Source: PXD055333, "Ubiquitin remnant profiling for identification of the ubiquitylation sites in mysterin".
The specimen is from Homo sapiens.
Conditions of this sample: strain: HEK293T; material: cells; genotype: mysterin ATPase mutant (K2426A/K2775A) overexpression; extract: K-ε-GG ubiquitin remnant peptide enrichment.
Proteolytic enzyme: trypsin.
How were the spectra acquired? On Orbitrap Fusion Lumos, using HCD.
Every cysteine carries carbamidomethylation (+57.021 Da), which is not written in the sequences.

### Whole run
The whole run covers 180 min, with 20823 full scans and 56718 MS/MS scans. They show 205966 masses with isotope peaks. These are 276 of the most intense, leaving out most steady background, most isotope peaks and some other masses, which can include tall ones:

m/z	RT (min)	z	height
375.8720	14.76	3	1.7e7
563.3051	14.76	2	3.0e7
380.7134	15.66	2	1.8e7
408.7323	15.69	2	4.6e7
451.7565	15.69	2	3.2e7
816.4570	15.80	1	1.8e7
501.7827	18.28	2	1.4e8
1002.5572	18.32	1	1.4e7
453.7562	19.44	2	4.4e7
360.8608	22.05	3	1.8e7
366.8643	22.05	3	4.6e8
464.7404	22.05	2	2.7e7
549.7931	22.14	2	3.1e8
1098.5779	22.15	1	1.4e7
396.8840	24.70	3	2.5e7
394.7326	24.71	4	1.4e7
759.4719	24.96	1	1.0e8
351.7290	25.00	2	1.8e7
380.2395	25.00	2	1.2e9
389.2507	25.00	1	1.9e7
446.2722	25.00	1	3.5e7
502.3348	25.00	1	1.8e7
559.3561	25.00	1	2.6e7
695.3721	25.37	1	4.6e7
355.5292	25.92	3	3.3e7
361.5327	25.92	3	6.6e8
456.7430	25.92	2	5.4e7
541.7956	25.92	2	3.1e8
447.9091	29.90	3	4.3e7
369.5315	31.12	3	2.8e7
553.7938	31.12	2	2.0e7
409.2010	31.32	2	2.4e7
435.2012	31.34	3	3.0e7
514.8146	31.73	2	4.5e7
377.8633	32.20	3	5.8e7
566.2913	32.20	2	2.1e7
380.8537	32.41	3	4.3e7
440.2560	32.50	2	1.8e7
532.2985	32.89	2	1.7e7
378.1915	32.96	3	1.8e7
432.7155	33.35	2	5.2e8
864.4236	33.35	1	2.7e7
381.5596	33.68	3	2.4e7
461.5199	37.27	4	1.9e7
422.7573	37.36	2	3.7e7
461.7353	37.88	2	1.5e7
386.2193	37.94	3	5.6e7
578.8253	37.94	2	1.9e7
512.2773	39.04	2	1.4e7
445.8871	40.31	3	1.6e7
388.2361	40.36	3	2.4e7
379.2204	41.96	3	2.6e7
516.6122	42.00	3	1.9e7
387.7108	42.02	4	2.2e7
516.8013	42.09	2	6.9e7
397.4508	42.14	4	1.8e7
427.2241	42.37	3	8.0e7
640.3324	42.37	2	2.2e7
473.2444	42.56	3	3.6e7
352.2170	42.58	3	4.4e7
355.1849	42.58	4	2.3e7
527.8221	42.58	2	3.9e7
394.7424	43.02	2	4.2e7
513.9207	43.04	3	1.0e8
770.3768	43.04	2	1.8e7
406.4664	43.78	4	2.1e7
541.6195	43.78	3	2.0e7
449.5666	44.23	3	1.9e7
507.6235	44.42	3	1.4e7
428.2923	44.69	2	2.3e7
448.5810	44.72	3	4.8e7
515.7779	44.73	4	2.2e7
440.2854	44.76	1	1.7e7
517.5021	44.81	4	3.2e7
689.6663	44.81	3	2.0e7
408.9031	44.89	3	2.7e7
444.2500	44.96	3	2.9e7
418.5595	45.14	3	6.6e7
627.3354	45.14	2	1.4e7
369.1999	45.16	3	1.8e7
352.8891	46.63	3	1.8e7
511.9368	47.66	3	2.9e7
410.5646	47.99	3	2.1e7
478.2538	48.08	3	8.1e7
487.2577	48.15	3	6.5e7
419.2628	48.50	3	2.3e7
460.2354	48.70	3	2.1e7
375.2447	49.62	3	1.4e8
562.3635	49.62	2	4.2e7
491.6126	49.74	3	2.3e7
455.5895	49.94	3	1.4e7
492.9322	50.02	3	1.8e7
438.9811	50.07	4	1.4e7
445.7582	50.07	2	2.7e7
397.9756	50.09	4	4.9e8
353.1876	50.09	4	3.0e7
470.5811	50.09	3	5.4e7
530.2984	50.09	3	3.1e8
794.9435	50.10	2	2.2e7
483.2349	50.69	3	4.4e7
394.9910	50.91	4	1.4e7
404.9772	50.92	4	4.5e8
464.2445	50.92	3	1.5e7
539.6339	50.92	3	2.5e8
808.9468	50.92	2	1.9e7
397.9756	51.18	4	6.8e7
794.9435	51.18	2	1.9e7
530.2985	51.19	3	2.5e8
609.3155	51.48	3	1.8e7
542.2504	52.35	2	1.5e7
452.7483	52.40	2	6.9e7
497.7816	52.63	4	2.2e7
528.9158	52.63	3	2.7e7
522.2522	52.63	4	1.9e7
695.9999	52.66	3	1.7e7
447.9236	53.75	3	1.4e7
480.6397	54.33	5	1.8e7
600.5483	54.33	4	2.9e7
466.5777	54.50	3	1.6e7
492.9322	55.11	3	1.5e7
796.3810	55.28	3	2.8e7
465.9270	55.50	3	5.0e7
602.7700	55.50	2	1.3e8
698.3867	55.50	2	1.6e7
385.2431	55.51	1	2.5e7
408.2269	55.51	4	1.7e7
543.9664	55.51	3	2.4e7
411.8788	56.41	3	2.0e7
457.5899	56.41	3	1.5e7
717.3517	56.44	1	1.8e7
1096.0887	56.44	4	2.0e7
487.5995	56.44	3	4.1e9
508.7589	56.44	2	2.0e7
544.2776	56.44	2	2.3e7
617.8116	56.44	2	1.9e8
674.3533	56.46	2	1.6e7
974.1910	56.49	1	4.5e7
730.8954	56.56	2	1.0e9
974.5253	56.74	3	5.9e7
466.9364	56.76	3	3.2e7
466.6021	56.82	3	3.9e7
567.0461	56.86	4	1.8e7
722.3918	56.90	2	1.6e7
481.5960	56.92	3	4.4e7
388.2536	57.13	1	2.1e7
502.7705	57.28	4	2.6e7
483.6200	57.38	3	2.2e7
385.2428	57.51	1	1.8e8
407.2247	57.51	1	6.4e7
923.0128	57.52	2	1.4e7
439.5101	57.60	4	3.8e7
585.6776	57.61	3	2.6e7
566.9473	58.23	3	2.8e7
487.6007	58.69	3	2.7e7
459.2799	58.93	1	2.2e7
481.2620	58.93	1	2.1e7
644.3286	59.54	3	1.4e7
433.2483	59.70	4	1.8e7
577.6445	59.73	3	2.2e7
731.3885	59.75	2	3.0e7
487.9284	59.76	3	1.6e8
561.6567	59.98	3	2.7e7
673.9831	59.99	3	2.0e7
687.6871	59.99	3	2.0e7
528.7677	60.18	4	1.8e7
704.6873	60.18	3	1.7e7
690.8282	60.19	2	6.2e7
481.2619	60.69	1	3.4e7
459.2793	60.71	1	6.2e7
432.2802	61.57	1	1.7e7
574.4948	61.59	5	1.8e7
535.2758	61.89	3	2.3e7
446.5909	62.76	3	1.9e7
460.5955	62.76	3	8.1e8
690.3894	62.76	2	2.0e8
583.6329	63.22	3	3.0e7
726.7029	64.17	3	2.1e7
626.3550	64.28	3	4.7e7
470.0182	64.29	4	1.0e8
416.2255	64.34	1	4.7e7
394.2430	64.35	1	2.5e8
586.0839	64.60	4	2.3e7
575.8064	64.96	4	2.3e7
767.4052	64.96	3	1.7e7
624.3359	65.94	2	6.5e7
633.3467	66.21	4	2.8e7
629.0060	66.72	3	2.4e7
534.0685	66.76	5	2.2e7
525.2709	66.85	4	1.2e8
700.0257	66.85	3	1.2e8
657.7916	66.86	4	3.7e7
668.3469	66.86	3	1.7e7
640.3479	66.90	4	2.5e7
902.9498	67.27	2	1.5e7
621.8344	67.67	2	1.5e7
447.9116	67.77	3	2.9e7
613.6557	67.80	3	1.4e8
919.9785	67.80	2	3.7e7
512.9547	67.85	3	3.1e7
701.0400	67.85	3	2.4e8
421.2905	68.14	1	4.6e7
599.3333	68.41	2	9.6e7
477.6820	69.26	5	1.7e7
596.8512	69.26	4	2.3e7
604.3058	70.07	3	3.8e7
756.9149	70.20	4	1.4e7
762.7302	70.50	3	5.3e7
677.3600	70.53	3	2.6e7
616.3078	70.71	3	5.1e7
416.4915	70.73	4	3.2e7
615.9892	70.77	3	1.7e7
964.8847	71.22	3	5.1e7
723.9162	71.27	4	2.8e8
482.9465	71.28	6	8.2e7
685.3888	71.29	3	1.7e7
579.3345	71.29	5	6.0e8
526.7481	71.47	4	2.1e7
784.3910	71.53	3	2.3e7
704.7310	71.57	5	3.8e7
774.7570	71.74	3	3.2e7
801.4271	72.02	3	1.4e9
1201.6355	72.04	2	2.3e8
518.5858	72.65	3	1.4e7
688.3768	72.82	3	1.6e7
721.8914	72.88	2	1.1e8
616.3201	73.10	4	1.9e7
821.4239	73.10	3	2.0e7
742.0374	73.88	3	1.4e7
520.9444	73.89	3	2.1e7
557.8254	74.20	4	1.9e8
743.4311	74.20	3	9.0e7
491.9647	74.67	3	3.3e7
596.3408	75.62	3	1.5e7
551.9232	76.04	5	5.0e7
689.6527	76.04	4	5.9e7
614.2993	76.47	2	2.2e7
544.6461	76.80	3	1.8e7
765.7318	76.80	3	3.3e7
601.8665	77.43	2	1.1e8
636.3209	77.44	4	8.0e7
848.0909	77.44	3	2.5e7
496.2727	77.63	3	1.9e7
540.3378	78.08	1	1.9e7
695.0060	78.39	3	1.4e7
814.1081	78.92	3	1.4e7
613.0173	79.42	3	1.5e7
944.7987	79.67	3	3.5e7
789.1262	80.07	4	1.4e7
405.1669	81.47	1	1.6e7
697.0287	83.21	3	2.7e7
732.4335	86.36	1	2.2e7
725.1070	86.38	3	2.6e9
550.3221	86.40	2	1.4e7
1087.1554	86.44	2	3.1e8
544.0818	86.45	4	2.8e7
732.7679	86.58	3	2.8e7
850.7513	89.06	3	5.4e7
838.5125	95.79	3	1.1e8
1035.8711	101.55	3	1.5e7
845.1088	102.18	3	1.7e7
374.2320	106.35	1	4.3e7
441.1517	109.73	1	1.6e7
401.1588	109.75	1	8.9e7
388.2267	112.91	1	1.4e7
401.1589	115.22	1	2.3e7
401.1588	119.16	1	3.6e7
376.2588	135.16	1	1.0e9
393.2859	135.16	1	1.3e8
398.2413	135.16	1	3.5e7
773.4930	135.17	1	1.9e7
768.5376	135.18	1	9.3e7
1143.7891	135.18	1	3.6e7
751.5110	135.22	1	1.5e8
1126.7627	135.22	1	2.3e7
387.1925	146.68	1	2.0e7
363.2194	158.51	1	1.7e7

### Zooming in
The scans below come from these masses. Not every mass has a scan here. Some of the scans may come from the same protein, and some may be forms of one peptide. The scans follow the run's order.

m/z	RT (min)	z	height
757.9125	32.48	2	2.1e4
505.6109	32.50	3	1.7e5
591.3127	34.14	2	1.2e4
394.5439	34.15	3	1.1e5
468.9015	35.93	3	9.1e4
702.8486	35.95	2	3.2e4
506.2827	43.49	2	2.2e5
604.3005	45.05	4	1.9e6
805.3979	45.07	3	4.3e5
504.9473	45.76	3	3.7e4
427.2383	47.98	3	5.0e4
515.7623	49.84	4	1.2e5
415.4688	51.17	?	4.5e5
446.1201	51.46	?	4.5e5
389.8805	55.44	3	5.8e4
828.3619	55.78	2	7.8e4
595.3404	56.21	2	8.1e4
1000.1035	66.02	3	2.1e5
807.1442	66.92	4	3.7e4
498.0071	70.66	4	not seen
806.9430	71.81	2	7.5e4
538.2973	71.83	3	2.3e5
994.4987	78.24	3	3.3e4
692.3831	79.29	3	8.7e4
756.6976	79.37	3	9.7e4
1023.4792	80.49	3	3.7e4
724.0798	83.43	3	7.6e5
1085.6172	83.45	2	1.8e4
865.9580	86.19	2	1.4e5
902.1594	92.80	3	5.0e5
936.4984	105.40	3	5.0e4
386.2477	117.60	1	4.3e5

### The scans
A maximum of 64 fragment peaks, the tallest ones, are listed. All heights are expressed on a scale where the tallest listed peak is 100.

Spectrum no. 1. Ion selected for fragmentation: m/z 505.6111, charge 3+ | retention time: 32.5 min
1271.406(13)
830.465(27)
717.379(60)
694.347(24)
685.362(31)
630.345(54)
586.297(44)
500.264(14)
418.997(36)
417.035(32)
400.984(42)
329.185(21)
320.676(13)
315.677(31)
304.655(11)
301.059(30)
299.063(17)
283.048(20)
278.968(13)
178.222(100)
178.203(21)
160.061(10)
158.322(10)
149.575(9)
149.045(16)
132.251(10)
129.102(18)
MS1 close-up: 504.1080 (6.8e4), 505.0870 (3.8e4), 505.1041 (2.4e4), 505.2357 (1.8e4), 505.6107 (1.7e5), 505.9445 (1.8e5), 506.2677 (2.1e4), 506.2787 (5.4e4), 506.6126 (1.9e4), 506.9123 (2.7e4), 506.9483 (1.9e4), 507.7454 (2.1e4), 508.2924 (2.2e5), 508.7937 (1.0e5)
Fragment ions:
| m/z | ion |
|---|---|
| 630.345 | y5 |
| 315.677 | y5²⁺ |
| 717.379 | y6 |
| 830.465 | y7 |
| 586.297 | b4 |
| 685.362 | b5 |
| 129.102 | y1-H2O |
Likeliest peptide: TK(gg)QNVLSPEKEK
Reliability: 90%
Other possibilities: none

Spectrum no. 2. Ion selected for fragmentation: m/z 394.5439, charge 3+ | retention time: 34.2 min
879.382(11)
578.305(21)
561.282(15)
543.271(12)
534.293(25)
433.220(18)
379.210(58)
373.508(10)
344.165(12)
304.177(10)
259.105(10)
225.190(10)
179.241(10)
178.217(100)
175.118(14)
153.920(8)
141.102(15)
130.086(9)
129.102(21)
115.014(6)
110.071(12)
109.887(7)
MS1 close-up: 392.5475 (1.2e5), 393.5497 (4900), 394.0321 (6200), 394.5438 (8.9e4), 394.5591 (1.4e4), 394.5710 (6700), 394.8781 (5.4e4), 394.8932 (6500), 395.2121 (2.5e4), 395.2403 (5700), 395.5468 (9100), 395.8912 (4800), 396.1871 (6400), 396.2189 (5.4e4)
Fragment ions:
| m/z | ion |
|---|---|
| 175.118 | y1 |
| 379.210 | y3 |
| 304.177 | b2 |
| 433.220 | b3 |
| 561.282 | b4 |
| 543.271 | b4-H2O |
Likeliest peptide: RFEQK(gg)GFR
Reliability: 99%
Other possibilities: none

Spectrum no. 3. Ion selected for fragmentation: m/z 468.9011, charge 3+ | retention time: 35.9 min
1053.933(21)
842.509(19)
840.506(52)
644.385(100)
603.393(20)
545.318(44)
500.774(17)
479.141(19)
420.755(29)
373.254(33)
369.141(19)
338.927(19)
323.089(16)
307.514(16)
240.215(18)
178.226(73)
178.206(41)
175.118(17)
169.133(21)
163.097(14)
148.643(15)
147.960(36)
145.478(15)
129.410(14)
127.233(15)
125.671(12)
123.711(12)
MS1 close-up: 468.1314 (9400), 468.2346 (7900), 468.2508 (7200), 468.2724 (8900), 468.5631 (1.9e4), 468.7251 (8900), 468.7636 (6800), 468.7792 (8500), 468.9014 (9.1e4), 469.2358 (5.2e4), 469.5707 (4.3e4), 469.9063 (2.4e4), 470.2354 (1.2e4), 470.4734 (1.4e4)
Fragment ions:
| m/z | ion |
|---|---|
| 175.118 | y1 |
| 545.318 | y3 |
| 644.385 | y4 |
| 840.506 | y6 |
| 420.755 | y6²⁺ |
| 500.774 | y7²⁺ |
Likeliest peptide: ESTSCPVVQK(gg)R
Reliability: 99%
Other possibilities: none

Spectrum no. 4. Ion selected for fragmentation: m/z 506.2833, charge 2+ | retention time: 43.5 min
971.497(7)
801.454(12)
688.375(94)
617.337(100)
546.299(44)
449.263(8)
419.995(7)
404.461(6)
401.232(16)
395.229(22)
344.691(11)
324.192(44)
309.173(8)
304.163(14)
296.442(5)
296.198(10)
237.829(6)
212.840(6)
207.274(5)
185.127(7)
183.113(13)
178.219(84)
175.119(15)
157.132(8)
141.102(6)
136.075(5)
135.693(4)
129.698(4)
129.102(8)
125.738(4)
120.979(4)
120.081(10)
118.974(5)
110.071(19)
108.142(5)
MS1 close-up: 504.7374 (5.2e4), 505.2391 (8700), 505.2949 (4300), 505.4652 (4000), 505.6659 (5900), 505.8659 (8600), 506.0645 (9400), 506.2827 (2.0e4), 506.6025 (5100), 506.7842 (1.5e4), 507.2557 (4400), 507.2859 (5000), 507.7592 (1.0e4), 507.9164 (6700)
Fragment ions:
| m/z | ion |
|---|---|
| 175.119 | y1 |
| 304.163 | y2 |
| 546.299 | y3 |
| 617.337 | y4 |
| 309.173 | y4²⁺ |
| 688.375 | y5 |
| 344.691 | y5²⁺ |
| 801.454 | y6 |
| 401.232 | y6²⁺ |
| 324.192 | b3 |
| 395.229 | b4 |
| 183.113 | a2 |
| 296.198 | a3 |
| 157.132 | int(LA-CO) |
| 185.127 | int(LA) |
Likeliest peptide: (pyro)-QVLAAK(gg)ER
Reliability: 99%
Other possibilities: none

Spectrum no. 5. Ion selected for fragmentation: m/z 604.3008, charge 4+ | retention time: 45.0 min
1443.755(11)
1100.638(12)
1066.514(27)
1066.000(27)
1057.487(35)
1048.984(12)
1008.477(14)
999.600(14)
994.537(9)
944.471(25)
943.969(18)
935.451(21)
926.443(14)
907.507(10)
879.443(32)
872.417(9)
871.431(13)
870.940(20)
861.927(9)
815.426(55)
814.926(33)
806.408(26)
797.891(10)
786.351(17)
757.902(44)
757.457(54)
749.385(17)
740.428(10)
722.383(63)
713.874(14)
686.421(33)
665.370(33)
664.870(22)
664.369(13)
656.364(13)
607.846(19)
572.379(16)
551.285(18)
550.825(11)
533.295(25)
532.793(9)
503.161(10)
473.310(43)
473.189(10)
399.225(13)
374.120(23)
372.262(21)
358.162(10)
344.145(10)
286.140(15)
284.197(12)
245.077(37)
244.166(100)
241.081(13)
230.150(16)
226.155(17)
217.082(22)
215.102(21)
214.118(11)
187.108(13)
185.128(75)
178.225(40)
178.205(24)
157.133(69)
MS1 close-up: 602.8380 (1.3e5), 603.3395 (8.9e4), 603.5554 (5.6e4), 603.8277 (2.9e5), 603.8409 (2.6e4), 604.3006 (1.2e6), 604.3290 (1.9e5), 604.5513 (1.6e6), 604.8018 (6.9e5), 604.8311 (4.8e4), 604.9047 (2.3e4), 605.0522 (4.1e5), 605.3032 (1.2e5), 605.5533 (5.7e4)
Fragment ions:
| m/z | ion |
|---|---|
| 244.166 | y2 |
| 372.262 | y3 |
| 473.310 | y4 |
| 572.379 | y5 |
| 686.421 | y6 |
| 757.457 | y7 |
| 999.600 | y8 |
| 1100.638 | y9 |
| 550.825 | y9²⁺ |
| 607.846 | y10²⁺ |
| 664.870 | y11²⁺ |
| 1443.755 | y12 |
| 722.383 | y12²⁺ |
| 757.902 | y13²⁺ |
| 814.926 | y14²⁺ |
| 879.443 | y15²⁺ |
| 943.969 | y16²⁺ |
| 1008.477 | y17²⁺ |
| 1066.000 | y18²⁺ |
| 185.128 | b2 |
| 284.197 | b3 |
| 399.225 | b4 |
| 786.351 | b7 |
| 226.155 | y2-H2O |
| 740.428 | y7-NH3 |
| 656.364 | y11-NH3²⁺ |
| 713.874 | y12-NH3²⁺ |
| 749.385 | y13-NH3²⁺ |
| 806.408 | y14-NH3²⁺ |
| 870.940 | y15-NH3²⁺ |
| 935.451 | y16-NH3²⁺ |
| 1057.487 | y18-NH3²⁺ |
| 157.133 | a2 |
| 187.108 | int(VD-CO) |
| 214.118 | int(NV) |
| 215.102 | int(VD) |
| 217.082 | int(DE-CO) |
| 230.150 | int(TK) |
| 245.077 | int(DE) |
| 286.140 | int(AVD) |
| 344.145 | int(VDE) |
| 374.120 | int(DEE) |
| 473.189 | int(VDEE) |
| 503.161 | int(DEEE) |
| 665.370 | y11²⁺ M+1 |
| 815.426 | y14²⁺ M+1 |
| 944.471 | y16²⁺ M+1 |
Likeliest peptide: LAVDEEENADNNTK(gg)ANVTKPK
Reliability: 99%
Other possibilities: none

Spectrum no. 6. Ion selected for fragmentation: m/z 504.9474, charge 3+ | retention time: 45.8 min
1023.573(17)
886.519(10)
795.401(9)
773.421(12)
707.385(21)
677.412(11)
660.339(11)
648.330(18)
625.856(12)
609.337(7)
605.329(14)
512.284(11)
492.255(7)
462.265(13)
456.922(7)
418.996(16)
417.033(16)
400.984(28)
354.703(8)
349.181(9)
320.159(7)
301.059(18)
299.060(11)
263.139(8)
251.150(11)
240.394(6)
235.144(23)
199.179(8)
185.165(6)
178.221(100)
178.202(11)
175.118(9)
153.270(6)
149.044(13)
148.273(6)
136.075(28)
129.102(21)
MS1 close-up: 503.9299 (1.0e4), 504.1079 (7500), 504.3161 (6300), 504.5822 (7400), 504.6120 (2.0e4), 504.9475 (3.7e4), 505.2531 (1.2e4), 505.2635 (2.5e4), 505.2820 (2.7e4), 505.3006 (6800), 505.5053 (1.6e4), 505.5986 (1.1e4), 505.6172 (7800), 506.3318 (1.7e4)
Fragment ions:
| m/z | ion |
|---|---|
| 175.118 | y1 |
| 660.339 | y4 |
| 773.421 | y5 |
| 886.519 | y6 |
| 1023.573 | y7 |
| 512.284 | y7²⁺ |
| 625.856 | y9²⁺ |
| 707.385 | y10²⁺ |
| 263.139 | b2 |
| 235.144 | a2 |
| 136.075 | imm. Y |
Likeliest peptide: VYVQHLLK(gg)QDR
Reliability: 99%
Other possibilities: none

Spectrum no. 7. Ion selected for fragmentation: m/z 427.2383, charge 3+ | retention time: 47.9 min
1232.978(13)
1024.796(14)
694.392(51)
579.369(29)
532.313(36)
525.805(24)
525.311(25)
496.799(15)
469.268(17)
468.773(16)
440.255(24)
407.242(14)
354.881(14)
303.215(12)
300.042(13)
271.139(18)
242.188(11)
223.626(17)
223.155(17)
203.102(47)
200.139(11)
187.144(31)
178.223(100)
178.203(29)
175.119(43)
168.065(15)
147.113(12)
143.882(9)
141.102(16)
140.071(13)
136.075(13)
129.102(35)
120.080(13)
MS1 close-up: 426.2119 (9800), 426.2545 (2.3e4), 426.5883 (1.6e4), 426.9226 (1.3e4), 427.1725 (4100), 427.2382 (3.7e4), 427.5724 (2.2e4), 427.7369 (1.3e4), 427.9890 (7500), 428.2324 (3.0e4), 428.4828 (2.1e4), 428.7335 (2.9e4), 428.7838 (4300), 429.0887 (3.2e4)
Fragment ions:
| m/z | ion |
|---|---|
| 175.119 | y1 |
| 303.215 | y2 |
| 579.369 | y4 |
| 694.392 | y5 |
| 468.773 | y6²⁺ |
| 525.311 | y7²⁺ |
| 200.139 | y3-NH3²⁺ |
| 203.102 | a2 |
| 136.075 | imm. Y |
Likeliest peptide: TELK(gg)DYLKR
Reliability: 99%
Other possibilities: none

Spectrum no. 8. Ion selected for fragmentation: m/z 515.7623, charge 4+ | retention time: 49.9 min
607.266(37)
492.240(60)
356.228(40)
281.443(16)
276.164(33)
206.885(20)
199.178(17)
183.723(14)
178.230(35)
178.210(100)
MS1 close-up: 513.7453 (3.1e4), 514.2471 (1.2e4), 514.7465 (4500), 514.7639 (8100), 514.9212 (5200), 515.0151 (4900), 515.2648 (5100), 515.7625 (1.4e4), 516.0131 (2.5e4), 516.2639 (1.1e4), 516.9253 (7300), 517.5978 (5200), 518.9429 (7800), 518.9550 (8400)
Fragment ions:
| m/z | ion |
|---|---|
| 276.164 | y2 |
| 492.240 | y4 |
| 607.266 | y5 |
| 356.228 | b3 |
Likeliest peptide: KINPENSK(gg)LSDLDSETR
Reliability: 45%
Other possibilities: K(gg)INPENSKLSDLDSETR (40%)
The fragments leave the site open.

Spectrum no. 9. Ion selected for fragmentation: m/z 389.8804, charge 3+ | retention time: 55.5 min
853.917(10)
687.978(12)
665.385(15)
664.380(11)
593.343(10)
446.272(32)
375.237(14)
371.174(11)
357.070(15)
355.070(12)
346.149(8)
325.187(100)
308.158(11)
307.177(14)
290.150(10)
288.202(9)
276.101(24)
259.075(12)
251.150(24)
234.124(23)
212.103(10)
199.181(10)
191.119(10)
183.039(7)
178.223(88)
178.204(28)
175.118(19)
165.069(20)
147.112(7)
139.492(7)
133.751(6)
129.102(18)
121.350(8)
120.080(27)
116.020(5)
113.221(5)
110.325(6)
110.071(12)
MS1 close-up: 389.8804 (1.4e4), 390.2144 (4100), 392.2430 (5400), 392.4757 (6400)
Fragment ions:
| m/z | ion |
|---|---|
| 175.118 | y1 |
| 288.202 | y2 |
| 375.237 | y3 |
| 446.272 | y4 |
| 593.343 | y5 |
| 664.380 | y6 |
| 234.124 | a2 |
| 290.150 | int(AFA) |
| 120.080 | imm. F |
Likeliest peptide: NFK(gg)AFASLR
Reliability: 98%
Other possibilities: none

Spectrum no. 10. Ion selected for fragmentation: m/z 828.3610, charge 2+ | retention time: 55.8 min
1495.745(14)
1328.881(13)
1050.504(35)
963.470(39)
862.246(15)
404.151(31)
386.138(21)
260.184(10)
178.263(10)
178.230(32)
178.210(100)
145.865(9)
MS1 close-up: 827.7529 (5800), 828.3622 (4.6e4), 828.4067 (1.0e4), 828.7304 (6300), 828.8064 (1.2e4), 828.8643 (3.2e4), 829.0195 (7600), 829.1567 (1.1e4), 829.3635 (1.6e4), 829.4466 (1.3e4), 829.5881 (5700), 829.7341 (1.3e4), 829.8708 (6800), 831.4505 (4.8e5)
Fragment ions:
| m/z | ion |
|---|---|
| 963.470 | y7 |
| 1050.504 | y8 |
| 404.151 | b3 |
| 386.138 | b3-H2O |
Likeliest peptide: (ac)-METMASPGK(gg)DNYR
Reliability: 90%
Other possibilities: none

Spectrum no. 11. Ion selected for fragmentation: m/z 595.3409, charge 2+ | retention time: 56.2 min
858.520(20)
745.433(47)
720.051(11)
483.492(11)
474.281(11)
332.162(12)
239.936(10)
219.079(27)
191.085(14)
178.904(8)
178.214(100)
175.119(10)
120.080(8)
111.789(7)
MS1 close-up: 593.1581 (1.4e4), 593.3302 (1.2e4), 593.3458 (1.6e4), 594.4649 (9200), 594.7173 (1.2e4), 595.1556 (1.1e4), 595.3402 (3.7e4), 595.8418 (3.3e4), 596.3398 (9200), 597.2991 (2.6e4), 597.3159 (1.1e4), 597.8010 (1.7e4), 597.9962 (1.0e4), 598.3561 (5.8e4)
Fragment ions:
| m/z | ion |
|---|---|
| 175.119 | y1 |
| 474.281 | y3 |
| 745.433 | y6 |
| 858.520 | y7 |
| 219.079 | b2 |
| 332.162 | b3 |
| 191.085 | a2 |
Likeliest peptide: SMLLSAIGK(gg)R
Reliability: 99%
Other possibilities: none

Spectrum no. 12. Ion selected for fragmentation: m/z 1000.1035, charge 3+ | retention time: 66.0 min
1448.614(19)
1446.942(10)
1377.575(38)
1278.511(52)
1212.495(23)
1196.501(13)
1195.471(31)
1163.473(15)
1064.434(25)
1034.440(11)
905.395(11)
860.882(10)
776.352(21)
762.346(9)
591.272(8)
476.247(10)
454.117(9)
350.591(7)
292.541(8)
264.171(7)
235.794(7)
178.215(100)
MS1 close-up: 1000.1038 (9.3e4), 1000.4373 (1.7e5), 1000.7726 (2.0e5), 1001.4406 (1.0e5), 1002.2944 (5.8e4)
Fragment ions:
| m/z | ion |
|---|---|
| 476.247 | y4 |
| 591.272 | y5 |
| 776.352 | y7 |
| 905.395 | y8 |
| 1034.440 | y9 |
| 1163.473 | y10 |
| 1278.511 | y11 |
| 1377.575 | y12 |
| 1448.614 | y13 |
| 1064.434 | b10 |
| 1195.471 | b11 |
Likeliest peptide: (pyro)-QVDGDNSHVEMK(gg)LAVDEEENADNNTK
Reliability: 90%
Other possibilities: none

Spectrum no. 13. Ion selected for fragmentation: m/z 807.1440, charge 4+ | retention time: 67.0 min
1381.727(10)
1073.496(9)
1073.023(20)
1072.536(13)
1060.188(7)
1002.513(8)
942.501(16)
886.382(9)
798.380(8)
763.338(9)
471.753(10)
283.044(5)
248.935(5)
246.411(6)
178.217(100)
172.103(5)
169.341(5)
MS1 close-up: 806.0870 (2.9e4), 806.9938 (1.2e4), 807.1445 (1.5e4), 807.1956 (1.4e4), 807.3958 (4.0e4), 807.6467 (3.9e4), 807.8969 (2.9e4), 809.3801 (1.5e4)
Fragment ions:
| m/z | ion |
|---|---|
| 942.501 | y7 |
| 471.753 | y7²⁺ |
| 1381.727 | y11 |
| 1072.536 | y18²⁺ |
| 886.382 | b8 |
Likeliest peptide: ETEQINGNPVPDENGHIPGWVPVEK(gg)NNK
Reliability: 55%
Other possibilities: ETEQINGNPVPDENGHIPGWVPVEKNNK(gg) (5%); other (40%)
The fragments leave the site open.

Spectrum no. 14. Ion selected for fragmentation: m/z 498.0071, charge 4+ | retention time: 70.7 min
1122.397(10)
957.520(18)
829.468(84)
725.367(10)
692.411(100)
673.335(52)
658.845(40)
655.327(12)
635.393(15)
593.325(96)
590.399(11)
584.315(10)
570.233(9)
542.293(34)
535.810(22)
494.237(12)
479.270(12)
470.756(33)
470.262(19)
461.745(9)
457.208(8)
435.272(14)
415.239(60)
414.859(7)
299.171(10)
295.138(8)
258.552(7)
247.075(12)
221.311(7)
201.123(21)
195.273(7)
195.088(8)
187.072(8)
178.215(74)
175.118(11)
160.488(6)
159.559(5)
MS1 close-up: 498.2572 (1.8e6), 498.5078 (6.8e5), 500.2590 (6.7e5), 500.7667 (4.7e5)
Fragment ions:
| m/z | ion |
|---|---|
| 175.118 | y1 |
| 435.272 | y3 |
| 635.393 | y5 |
| 692.411 | y6 |
| 829.468 | y7 |
| 415.239 | y7²⁺ |
| 957.520 | y8 |
| 479.270 | y8²⁺ |
| 535.810 | y9²⁺ |
| 593.325 | y10²⁺ |
| 658.845 | y11²⁺ |
| 542.293 | b4 |
| 673.335 | b5 |
| 470.262 | y8-H2O²⁺ |
| 470.756 | y8-NH3²⁺ |
| 584.315 | y10-H2O²⁺ |
| 655.327 | b5-H2O |
| 187.072 | int(GE) |
| 195.088 | int(HG) |
| 201.123 | int(SL) |
| 247.075 | int(MD) |
| 494.237 | int(DLQH) |
Likeliest peptide: LK(gg)GEMMDLQHGSLFLR
Reliability: 99%
Other possibilities: none

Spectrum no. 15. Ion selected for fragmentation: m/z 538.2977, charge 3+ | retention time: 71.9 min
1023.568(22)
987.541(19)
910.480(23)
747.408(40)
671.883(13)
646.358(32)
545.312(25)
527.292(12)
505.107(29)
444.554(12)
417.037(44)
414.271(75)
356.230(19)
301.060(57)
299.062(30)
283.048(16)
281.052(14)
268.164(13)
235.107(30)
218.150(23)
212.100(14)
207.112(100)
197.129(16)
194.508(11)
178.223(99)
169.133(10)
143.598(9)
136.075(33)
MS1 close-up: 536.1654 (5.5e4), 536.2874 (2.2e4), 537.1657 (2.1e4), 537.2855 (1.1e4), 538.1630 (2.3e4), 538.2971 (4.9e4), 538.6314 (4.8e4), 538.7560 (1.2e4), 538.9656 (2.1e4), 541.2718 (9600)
Fragment ions:
| m/z | ion |
|---|---|
| 218.150 | y2 |
| 414.271 | y4 |
| 545.312 | y5 |
| 646.358 | y6 |
| 747.408 | y7 |
| 910.480 | y8 |
| 1023.568 | y9 |
| 235.107 | b2 |
| 207.112 | a2 |
| 169.133 | int(PV-CO) |
| 197.129 | int(PV) |
| 268.164 | int(PVA) |
| 356.230 | int(LK(gg)) |
| 136.075 | imm. Y |
Likeliest peptide: SFLK(gg)LYTTMPVAK
Reliability: 99%
Other possibilities: none

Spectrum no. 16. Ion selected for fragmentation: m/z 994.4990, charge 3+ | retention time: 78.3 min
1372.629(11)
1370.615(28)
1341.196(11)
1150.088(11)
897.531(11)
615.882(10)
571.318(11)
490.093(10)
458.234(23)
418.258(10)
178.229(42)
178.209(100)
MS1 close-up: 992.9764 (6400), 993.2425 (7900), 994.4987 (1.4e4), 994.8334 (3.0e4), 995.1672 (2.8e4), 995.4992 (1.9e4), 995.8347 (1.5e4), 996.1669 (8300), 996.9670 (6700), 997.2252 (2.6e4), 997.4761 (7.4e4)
Fragment ions:
| m/z | ion |
|---|---|
| 458.234 | y4 |
| 1370.615 | y12 |
| 571.318 | b6 |
Likeliest peptide: DGATLILSK(gg)VGVSQQPEDSQQDLPGER
Reliability: 60%
Other possibilities: other (40%)

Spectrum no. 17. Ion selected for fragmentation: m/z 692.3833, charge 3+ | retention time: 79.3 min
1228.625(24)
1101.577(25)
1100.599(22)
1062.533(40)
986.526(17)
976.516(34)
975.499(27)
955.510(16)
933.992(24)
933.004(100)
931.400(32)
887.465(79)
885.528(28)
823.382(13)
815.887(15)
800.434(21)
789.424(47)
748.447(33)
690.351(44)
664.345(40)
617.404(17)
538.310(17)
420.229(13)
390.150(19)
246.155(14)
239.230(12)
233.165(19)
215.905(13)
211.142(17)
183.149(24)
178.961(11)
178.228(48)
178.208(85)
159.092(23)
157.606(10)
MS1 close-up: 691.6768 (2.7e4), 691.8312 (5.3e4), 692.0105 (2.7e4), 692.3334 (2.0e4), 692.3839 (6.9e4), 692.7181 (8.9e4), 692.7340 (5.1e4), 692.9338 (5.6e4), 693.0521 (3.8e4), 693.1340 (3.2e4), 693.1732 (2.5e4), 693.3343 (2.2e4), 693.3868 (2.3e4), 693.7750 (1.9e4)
Fragment ions:
| m/z | ion |
|---|---|
| 800.434 | y5 |
| 887.465 | y6 |
| 986.526 | y7 |
| 1228.625 | y9 |
| 664.345 | y10²⁺ |
| 933.004 | y15²⁺ |
| 211.142 | b2 |
| 617.404 | b6 |
| 748.447 | b7 |
| 183.149 | a2 |
| 538.310 | int(PPVIM) |
Likeliest peptide: IPPPVIMVQNVSFK(gg)YTK
Reliability: 50%
Other possibilities: IPPPVIMVQNVSFKYTK(gg) (40%)
The fragments leave the site open.

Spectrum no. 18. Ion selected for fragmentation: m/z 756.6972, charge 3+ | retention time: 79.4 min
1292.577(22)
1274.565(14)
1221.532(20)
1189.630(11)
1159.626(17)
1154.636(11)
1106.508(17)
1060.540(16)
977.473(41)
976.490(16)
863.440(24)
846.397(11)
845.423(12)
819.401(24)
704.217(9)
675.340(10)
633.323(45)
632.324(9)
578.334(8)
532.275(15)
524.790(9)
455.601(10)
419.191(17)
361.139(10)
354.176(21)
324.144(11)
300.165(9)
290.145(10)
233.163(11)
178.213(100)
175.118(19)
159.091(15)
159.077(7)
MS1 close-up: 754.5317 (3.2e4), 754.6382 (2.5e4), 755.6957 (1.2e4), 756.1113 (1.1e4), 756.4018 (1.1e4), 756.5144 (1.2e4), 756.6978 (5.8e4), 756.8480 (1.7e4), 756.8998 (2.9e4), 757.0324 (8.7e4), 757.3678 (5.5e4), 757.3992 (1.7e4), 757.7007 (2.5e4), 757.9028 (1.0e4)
Fragment ions:
| m/z | ion |
|---|---|
| 175.118 | y1 |
| 290.145 | y2 |
| 419.191 | y3 |
| 532.275 | y4 |
| 633.323 | y5 |
| 819.401 | y6 |
| 977.473 | y8 |
| 1106.508 | y9 |
| 1221.532 | y10 |
| 1292.577 | y11 |
| 300.165 | b2 |
| 675.340 | b5 |
| 863.440 | b7 |
| 976.490 | b8 |
| 845.423 | b7-H2O |
| 846.397 | b7-NH3 |
| 1274.565 | b11-NH3 |
| 159.077 | int(GT) |
| 159.091 | imm. W |
Likeliest peptide: GK(gg)LFDSTIADEGTWTLEDR
Reliability: 99%
Other possibilities: none

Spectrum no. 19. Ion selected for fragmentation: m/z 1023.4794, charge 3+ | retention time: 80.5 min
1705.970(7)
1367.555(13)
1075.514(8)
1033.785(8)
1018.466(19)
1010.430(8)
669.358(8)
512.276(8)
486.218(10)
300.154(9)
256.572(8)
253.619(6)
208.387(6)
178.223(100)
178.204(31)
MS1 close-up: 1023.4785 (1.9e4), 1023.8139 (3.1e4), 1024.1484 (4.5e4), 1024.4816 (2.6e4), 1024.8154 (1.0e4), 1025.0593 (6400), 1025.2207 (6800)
Fragment ions:
| m/z | ion |
|---|---|
| 512.276 | y4 |
| 1367.555 | y11 |
| 1018.466 | y16²⁺ |
| 300.154 | b3 |
| 486.218 | b5 |
| 669.358 | int(PTEK(gg)V) |
Likeliest peptide: ALDADIYSAIPTEK(gg)VDGTCCYVTTYK
Reliability: 60%
Other possibilities: other (40%)

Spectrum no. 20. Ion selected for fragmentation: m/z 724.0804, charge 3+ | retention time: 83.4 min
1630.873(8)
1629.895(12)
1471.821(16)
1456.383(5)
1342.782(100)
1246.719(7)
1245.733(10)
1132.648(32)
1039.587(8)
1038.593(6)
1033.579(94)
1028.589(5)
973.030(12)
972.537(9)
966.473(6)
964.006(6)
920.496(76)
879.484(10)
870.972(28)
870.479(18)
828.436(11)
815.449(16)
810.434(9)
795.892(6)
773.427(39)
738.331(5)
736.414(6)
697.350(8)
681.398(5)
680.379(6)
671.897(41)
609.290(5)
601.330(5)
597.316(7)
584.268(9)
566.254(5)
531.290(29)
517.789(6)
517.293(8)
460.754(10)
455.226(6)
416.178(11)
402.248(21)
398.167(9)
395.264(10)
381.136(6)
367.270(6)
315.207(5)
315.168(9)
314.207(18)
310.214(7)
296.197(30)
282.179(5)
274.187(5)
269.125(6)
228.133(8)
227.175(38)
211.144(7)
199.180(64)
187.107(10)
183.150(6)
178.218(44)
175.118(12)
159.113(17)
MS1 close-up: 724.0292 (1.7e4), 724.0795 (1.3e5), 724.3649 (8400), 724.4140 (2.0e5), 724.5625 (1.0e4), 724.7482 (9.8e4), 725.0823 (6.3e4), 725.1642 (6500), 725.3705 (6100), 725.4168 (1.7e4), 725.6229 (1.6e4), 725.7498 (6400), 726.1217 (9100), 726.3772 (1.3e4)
Fragment ions:
| m/z | ion |
|---|---|
| 175.118 | y1 |
| 274.187 | y2 |
| 402.248 | y4 |
| 531.290 | y5 |
| 773.427 | y6 |
| 920.496 | y7 |
| 460.754 | y7²⁺ |
| 1033.579 | y8 |
| 517.293 | y8²⁺ |
| 1132.648 | y9 |
| 1245.733 | y10 |
| 1342.782 | y11 |
| 671.897 | y11²⁺ |
| 1471.821 | y12 |
| 736.414 | y12²⁺ |
| 1629.895 | y14 |
| 815.449 | y14²⁺ |
| 879.484 | y15²⁺ |
| 972.537 | y17²⁺ |
| 227.175 | b2 |
| 314.207 | b3 |
| 828.436 | b8 |
| 1038.593 | b10 |
| 870.479 | y15-H2O²⁺ |
| 870.972 | y15-NH3²⁺ |
| 964.006 | y17-NH3²⁺ |
| 296.197 | b3-H2O |
| 395.264 | b4-H2O |
| 681.398 | b7-H2O |
| 810.434 | b8-H2O |
| 199.180 | a2 |
| 159.113 | int(SV-CO) |
| 183.150 | int(PL-CO) |
| 187.107 | int(SV) |
| 211.144 | int(PL) |
| 228.133 | int(VQ) |
| 310.214 | int(PLV) |
| 315.168 | int(SVQ) |
| 416.178 | int(QGTE) |
Likeliest peptide: ILSVQGTEPLVLFK(gg)EGAVR
Reliability: 99%
Other possibilities: none

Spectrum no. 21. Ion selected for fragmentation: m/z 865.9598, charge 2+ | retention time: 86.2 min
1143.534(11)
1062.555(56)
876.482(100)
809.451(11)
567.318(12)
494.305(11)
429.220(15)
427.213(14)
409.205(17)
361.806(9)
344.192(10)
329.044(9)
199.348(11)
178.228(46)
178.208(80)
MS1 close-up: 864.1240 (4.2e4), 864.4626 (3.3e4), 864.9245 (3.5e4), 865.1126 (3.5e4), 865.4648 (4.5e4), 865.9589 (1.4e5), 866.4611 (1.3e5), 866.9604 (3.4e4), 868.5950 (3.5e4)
Fragment ions:
| m/z | ion |
|---|---|
| 494.305 | y4 |
| 876.482 | y8 |
| 1062.555 | y9 |
| 427.213 | b4 |
| 409.205 | b4-H2O |
| 344.192 | int(TK(gg)) |
| 567.318 | int(PGDILA) |
Likeliest peptide: (pyro)-QTITK(gg)WPGDILAYK
Reliability: 90%
Other possibilities: none

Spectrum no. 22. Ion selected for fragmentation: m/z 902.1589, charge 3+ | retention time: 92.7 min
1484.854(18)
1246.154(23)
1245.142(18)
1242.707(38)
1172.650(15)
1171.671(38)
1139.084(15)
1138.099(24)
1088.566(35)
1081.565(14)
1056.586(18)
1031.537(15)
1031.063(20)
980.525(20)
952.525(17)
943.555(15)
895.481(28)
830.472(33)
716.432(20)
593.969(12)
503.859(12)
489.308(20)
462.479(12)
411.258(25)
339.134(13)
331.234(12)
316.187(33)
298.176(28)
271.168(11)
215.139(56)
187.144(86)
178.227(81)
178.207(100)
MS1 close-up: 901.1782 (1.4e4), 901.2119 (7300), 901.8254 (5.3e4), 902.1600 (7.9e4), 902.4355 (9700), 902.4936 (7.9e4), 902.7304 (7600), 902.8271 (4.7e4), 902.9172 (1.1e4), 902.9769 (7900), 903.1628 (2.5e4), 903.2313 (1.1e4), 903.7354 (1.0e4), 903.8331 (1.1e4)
Fragment ions: none made
Likeliest peptide: none found

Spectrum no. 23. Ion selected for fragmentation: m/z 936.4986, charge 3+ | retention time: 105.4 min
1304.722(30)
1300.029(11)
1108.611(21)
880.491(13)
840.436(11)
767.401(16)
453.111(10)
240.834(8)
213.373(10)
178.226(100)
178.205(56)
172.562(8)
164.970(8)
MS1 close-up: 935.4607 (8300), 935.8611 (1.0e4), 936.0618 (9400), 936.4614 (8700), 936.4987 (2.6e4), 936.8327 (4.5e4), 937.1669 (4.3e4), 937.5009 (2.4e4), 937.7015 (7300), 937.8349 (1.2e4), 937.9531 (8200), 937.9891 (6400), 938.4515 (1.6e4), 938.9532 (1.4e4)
Fragment ions:
| m/z | ion |
|---|---|
| 767.401 | y6 |
| 880.491 | y7 |
| 1108.611 | y9 |
| 1304.722 | y11 |
| 840.436 | int(PNCK(gg)LL) |
Likeliest peptide: YSPNCK(gg)LLIVSNPVDILTYVAWK
Reliability: 60%
Other possibilities: other (40%)

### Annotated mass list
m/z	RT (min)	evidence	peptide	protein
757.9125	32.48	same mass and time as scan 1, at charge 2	TK(gg)QNVLSPEKEK	PEX1
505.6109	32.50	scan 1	TK(gg)QNVLSPEKEK	PEX1
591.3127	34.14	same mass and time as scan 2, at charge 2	RFEQK(gg)GFR	NME2 (or a close relative)
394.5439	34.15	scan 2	RFEQK(gg)GFR	NME2 (or a close relative)
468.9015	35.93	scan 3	ESTSCPVVQK(gg)R	NOL11
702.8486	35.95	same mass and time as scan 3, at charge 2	ESTSCPVVQK(gg)R	NOL11
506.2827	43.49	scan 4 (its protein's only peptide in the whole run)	(pyro)-QVLAAK(gg)ER	TPD52L2 (rests on one peptide)
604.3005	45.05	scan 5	LAVDEEENADNNTK(gg)ANVTKPK	TFRC
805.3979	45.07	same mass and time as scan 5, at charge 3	LAVDEEENADNNTK(gg)ANVTKPK	TFRC
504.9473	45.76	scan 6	VYVQHLLK(gg)QDR	POR
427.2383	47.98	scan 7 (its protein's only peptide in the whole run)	TELK(gg)DYLKR	UBR7 (rests on one peptide)
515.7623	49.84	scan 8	KINPENSK(gg)LSDLDSETR (site uncertain)	NUDC
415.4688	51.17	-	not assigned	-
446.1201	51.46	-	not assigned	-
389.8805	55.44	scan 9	NFK(gg)AFASLR	RPL13
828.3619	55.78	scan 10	(ac)-METMASPGK(gg)DNYR	KPNA6
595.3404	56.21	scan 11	SMLLSAIGK(gg)R	ABCF2
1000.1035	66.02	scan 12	(pyro)-QVDGDNSHVEMK(gg)LAVDEEENADNNTK	TFRC
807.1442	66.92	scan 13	ETEQINGNPVPDENGHIPGWVPVEK(gg)NNK (uncertain)	RLIG1, if the peptide is right
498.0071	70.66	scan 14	LK(gg)GEMMDLQHGSLFLR	LDHA
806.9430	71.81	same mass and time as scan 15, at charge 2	SFLK(gg)LYTTMPVAK	EIF3L
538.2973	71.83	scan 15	SFLK(gg)LYTTMPVAK	EIF3L
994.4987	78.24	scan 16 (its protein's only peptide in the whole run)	DGATLILSK(gg)VGVSQQPEDSQQDLPGER (uncertain)	PLXNB2, if the peptide is right (rests on one peptide)
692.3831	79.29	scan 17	IPPPVIMVQNVSFK(gg)YTK (site uncertain)	ABCF2
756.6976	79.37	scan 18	GK(gg)LFDSTIADEGTWTLEDR	NUDCD2
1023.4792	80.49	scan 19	ALDADIYSAIPTEK(gg)VDGTCCYVTTYK (uncertain)	RLIG1, if the peptide is right
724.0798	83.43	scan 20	ILSVQGTEPLVLFK(gg)EGAVR	NOL11
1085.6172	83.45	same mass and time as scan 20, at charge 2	ILSVQGTEPLVLFK(gg)EGAVR	NOL11
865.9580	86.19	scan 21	(pyro)-QTITK(gg)WPGDILAYK	ABCF2
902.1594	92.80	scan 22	not assigned	-
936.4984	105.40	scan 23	YSPNCK(gg)LLIVSNPVDILTYVAWK (uncertain)	LDHA, if the peptide is right
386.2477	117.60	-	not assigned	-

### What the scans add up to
- Scans 3 and 20: 2 peptides of Nucleolar protein 11 (NOL11, Q9H8H0). These scans cover residues 112-130 and 574-584 of its 719 residues.
- Scans 5 and 12: 2 peptides of Transferrin receptor protein 1 (TFRC, P02786). These scans cover residues 28-60 of its 760 residues.
- Scans 11, 17 and 21: 3 peptides of ATP-binding cassette sub-family F member 2 (ABCF2, Q9UG63). These scans cover residues 125-134, 391-407 and 589-602 of its 623 residues.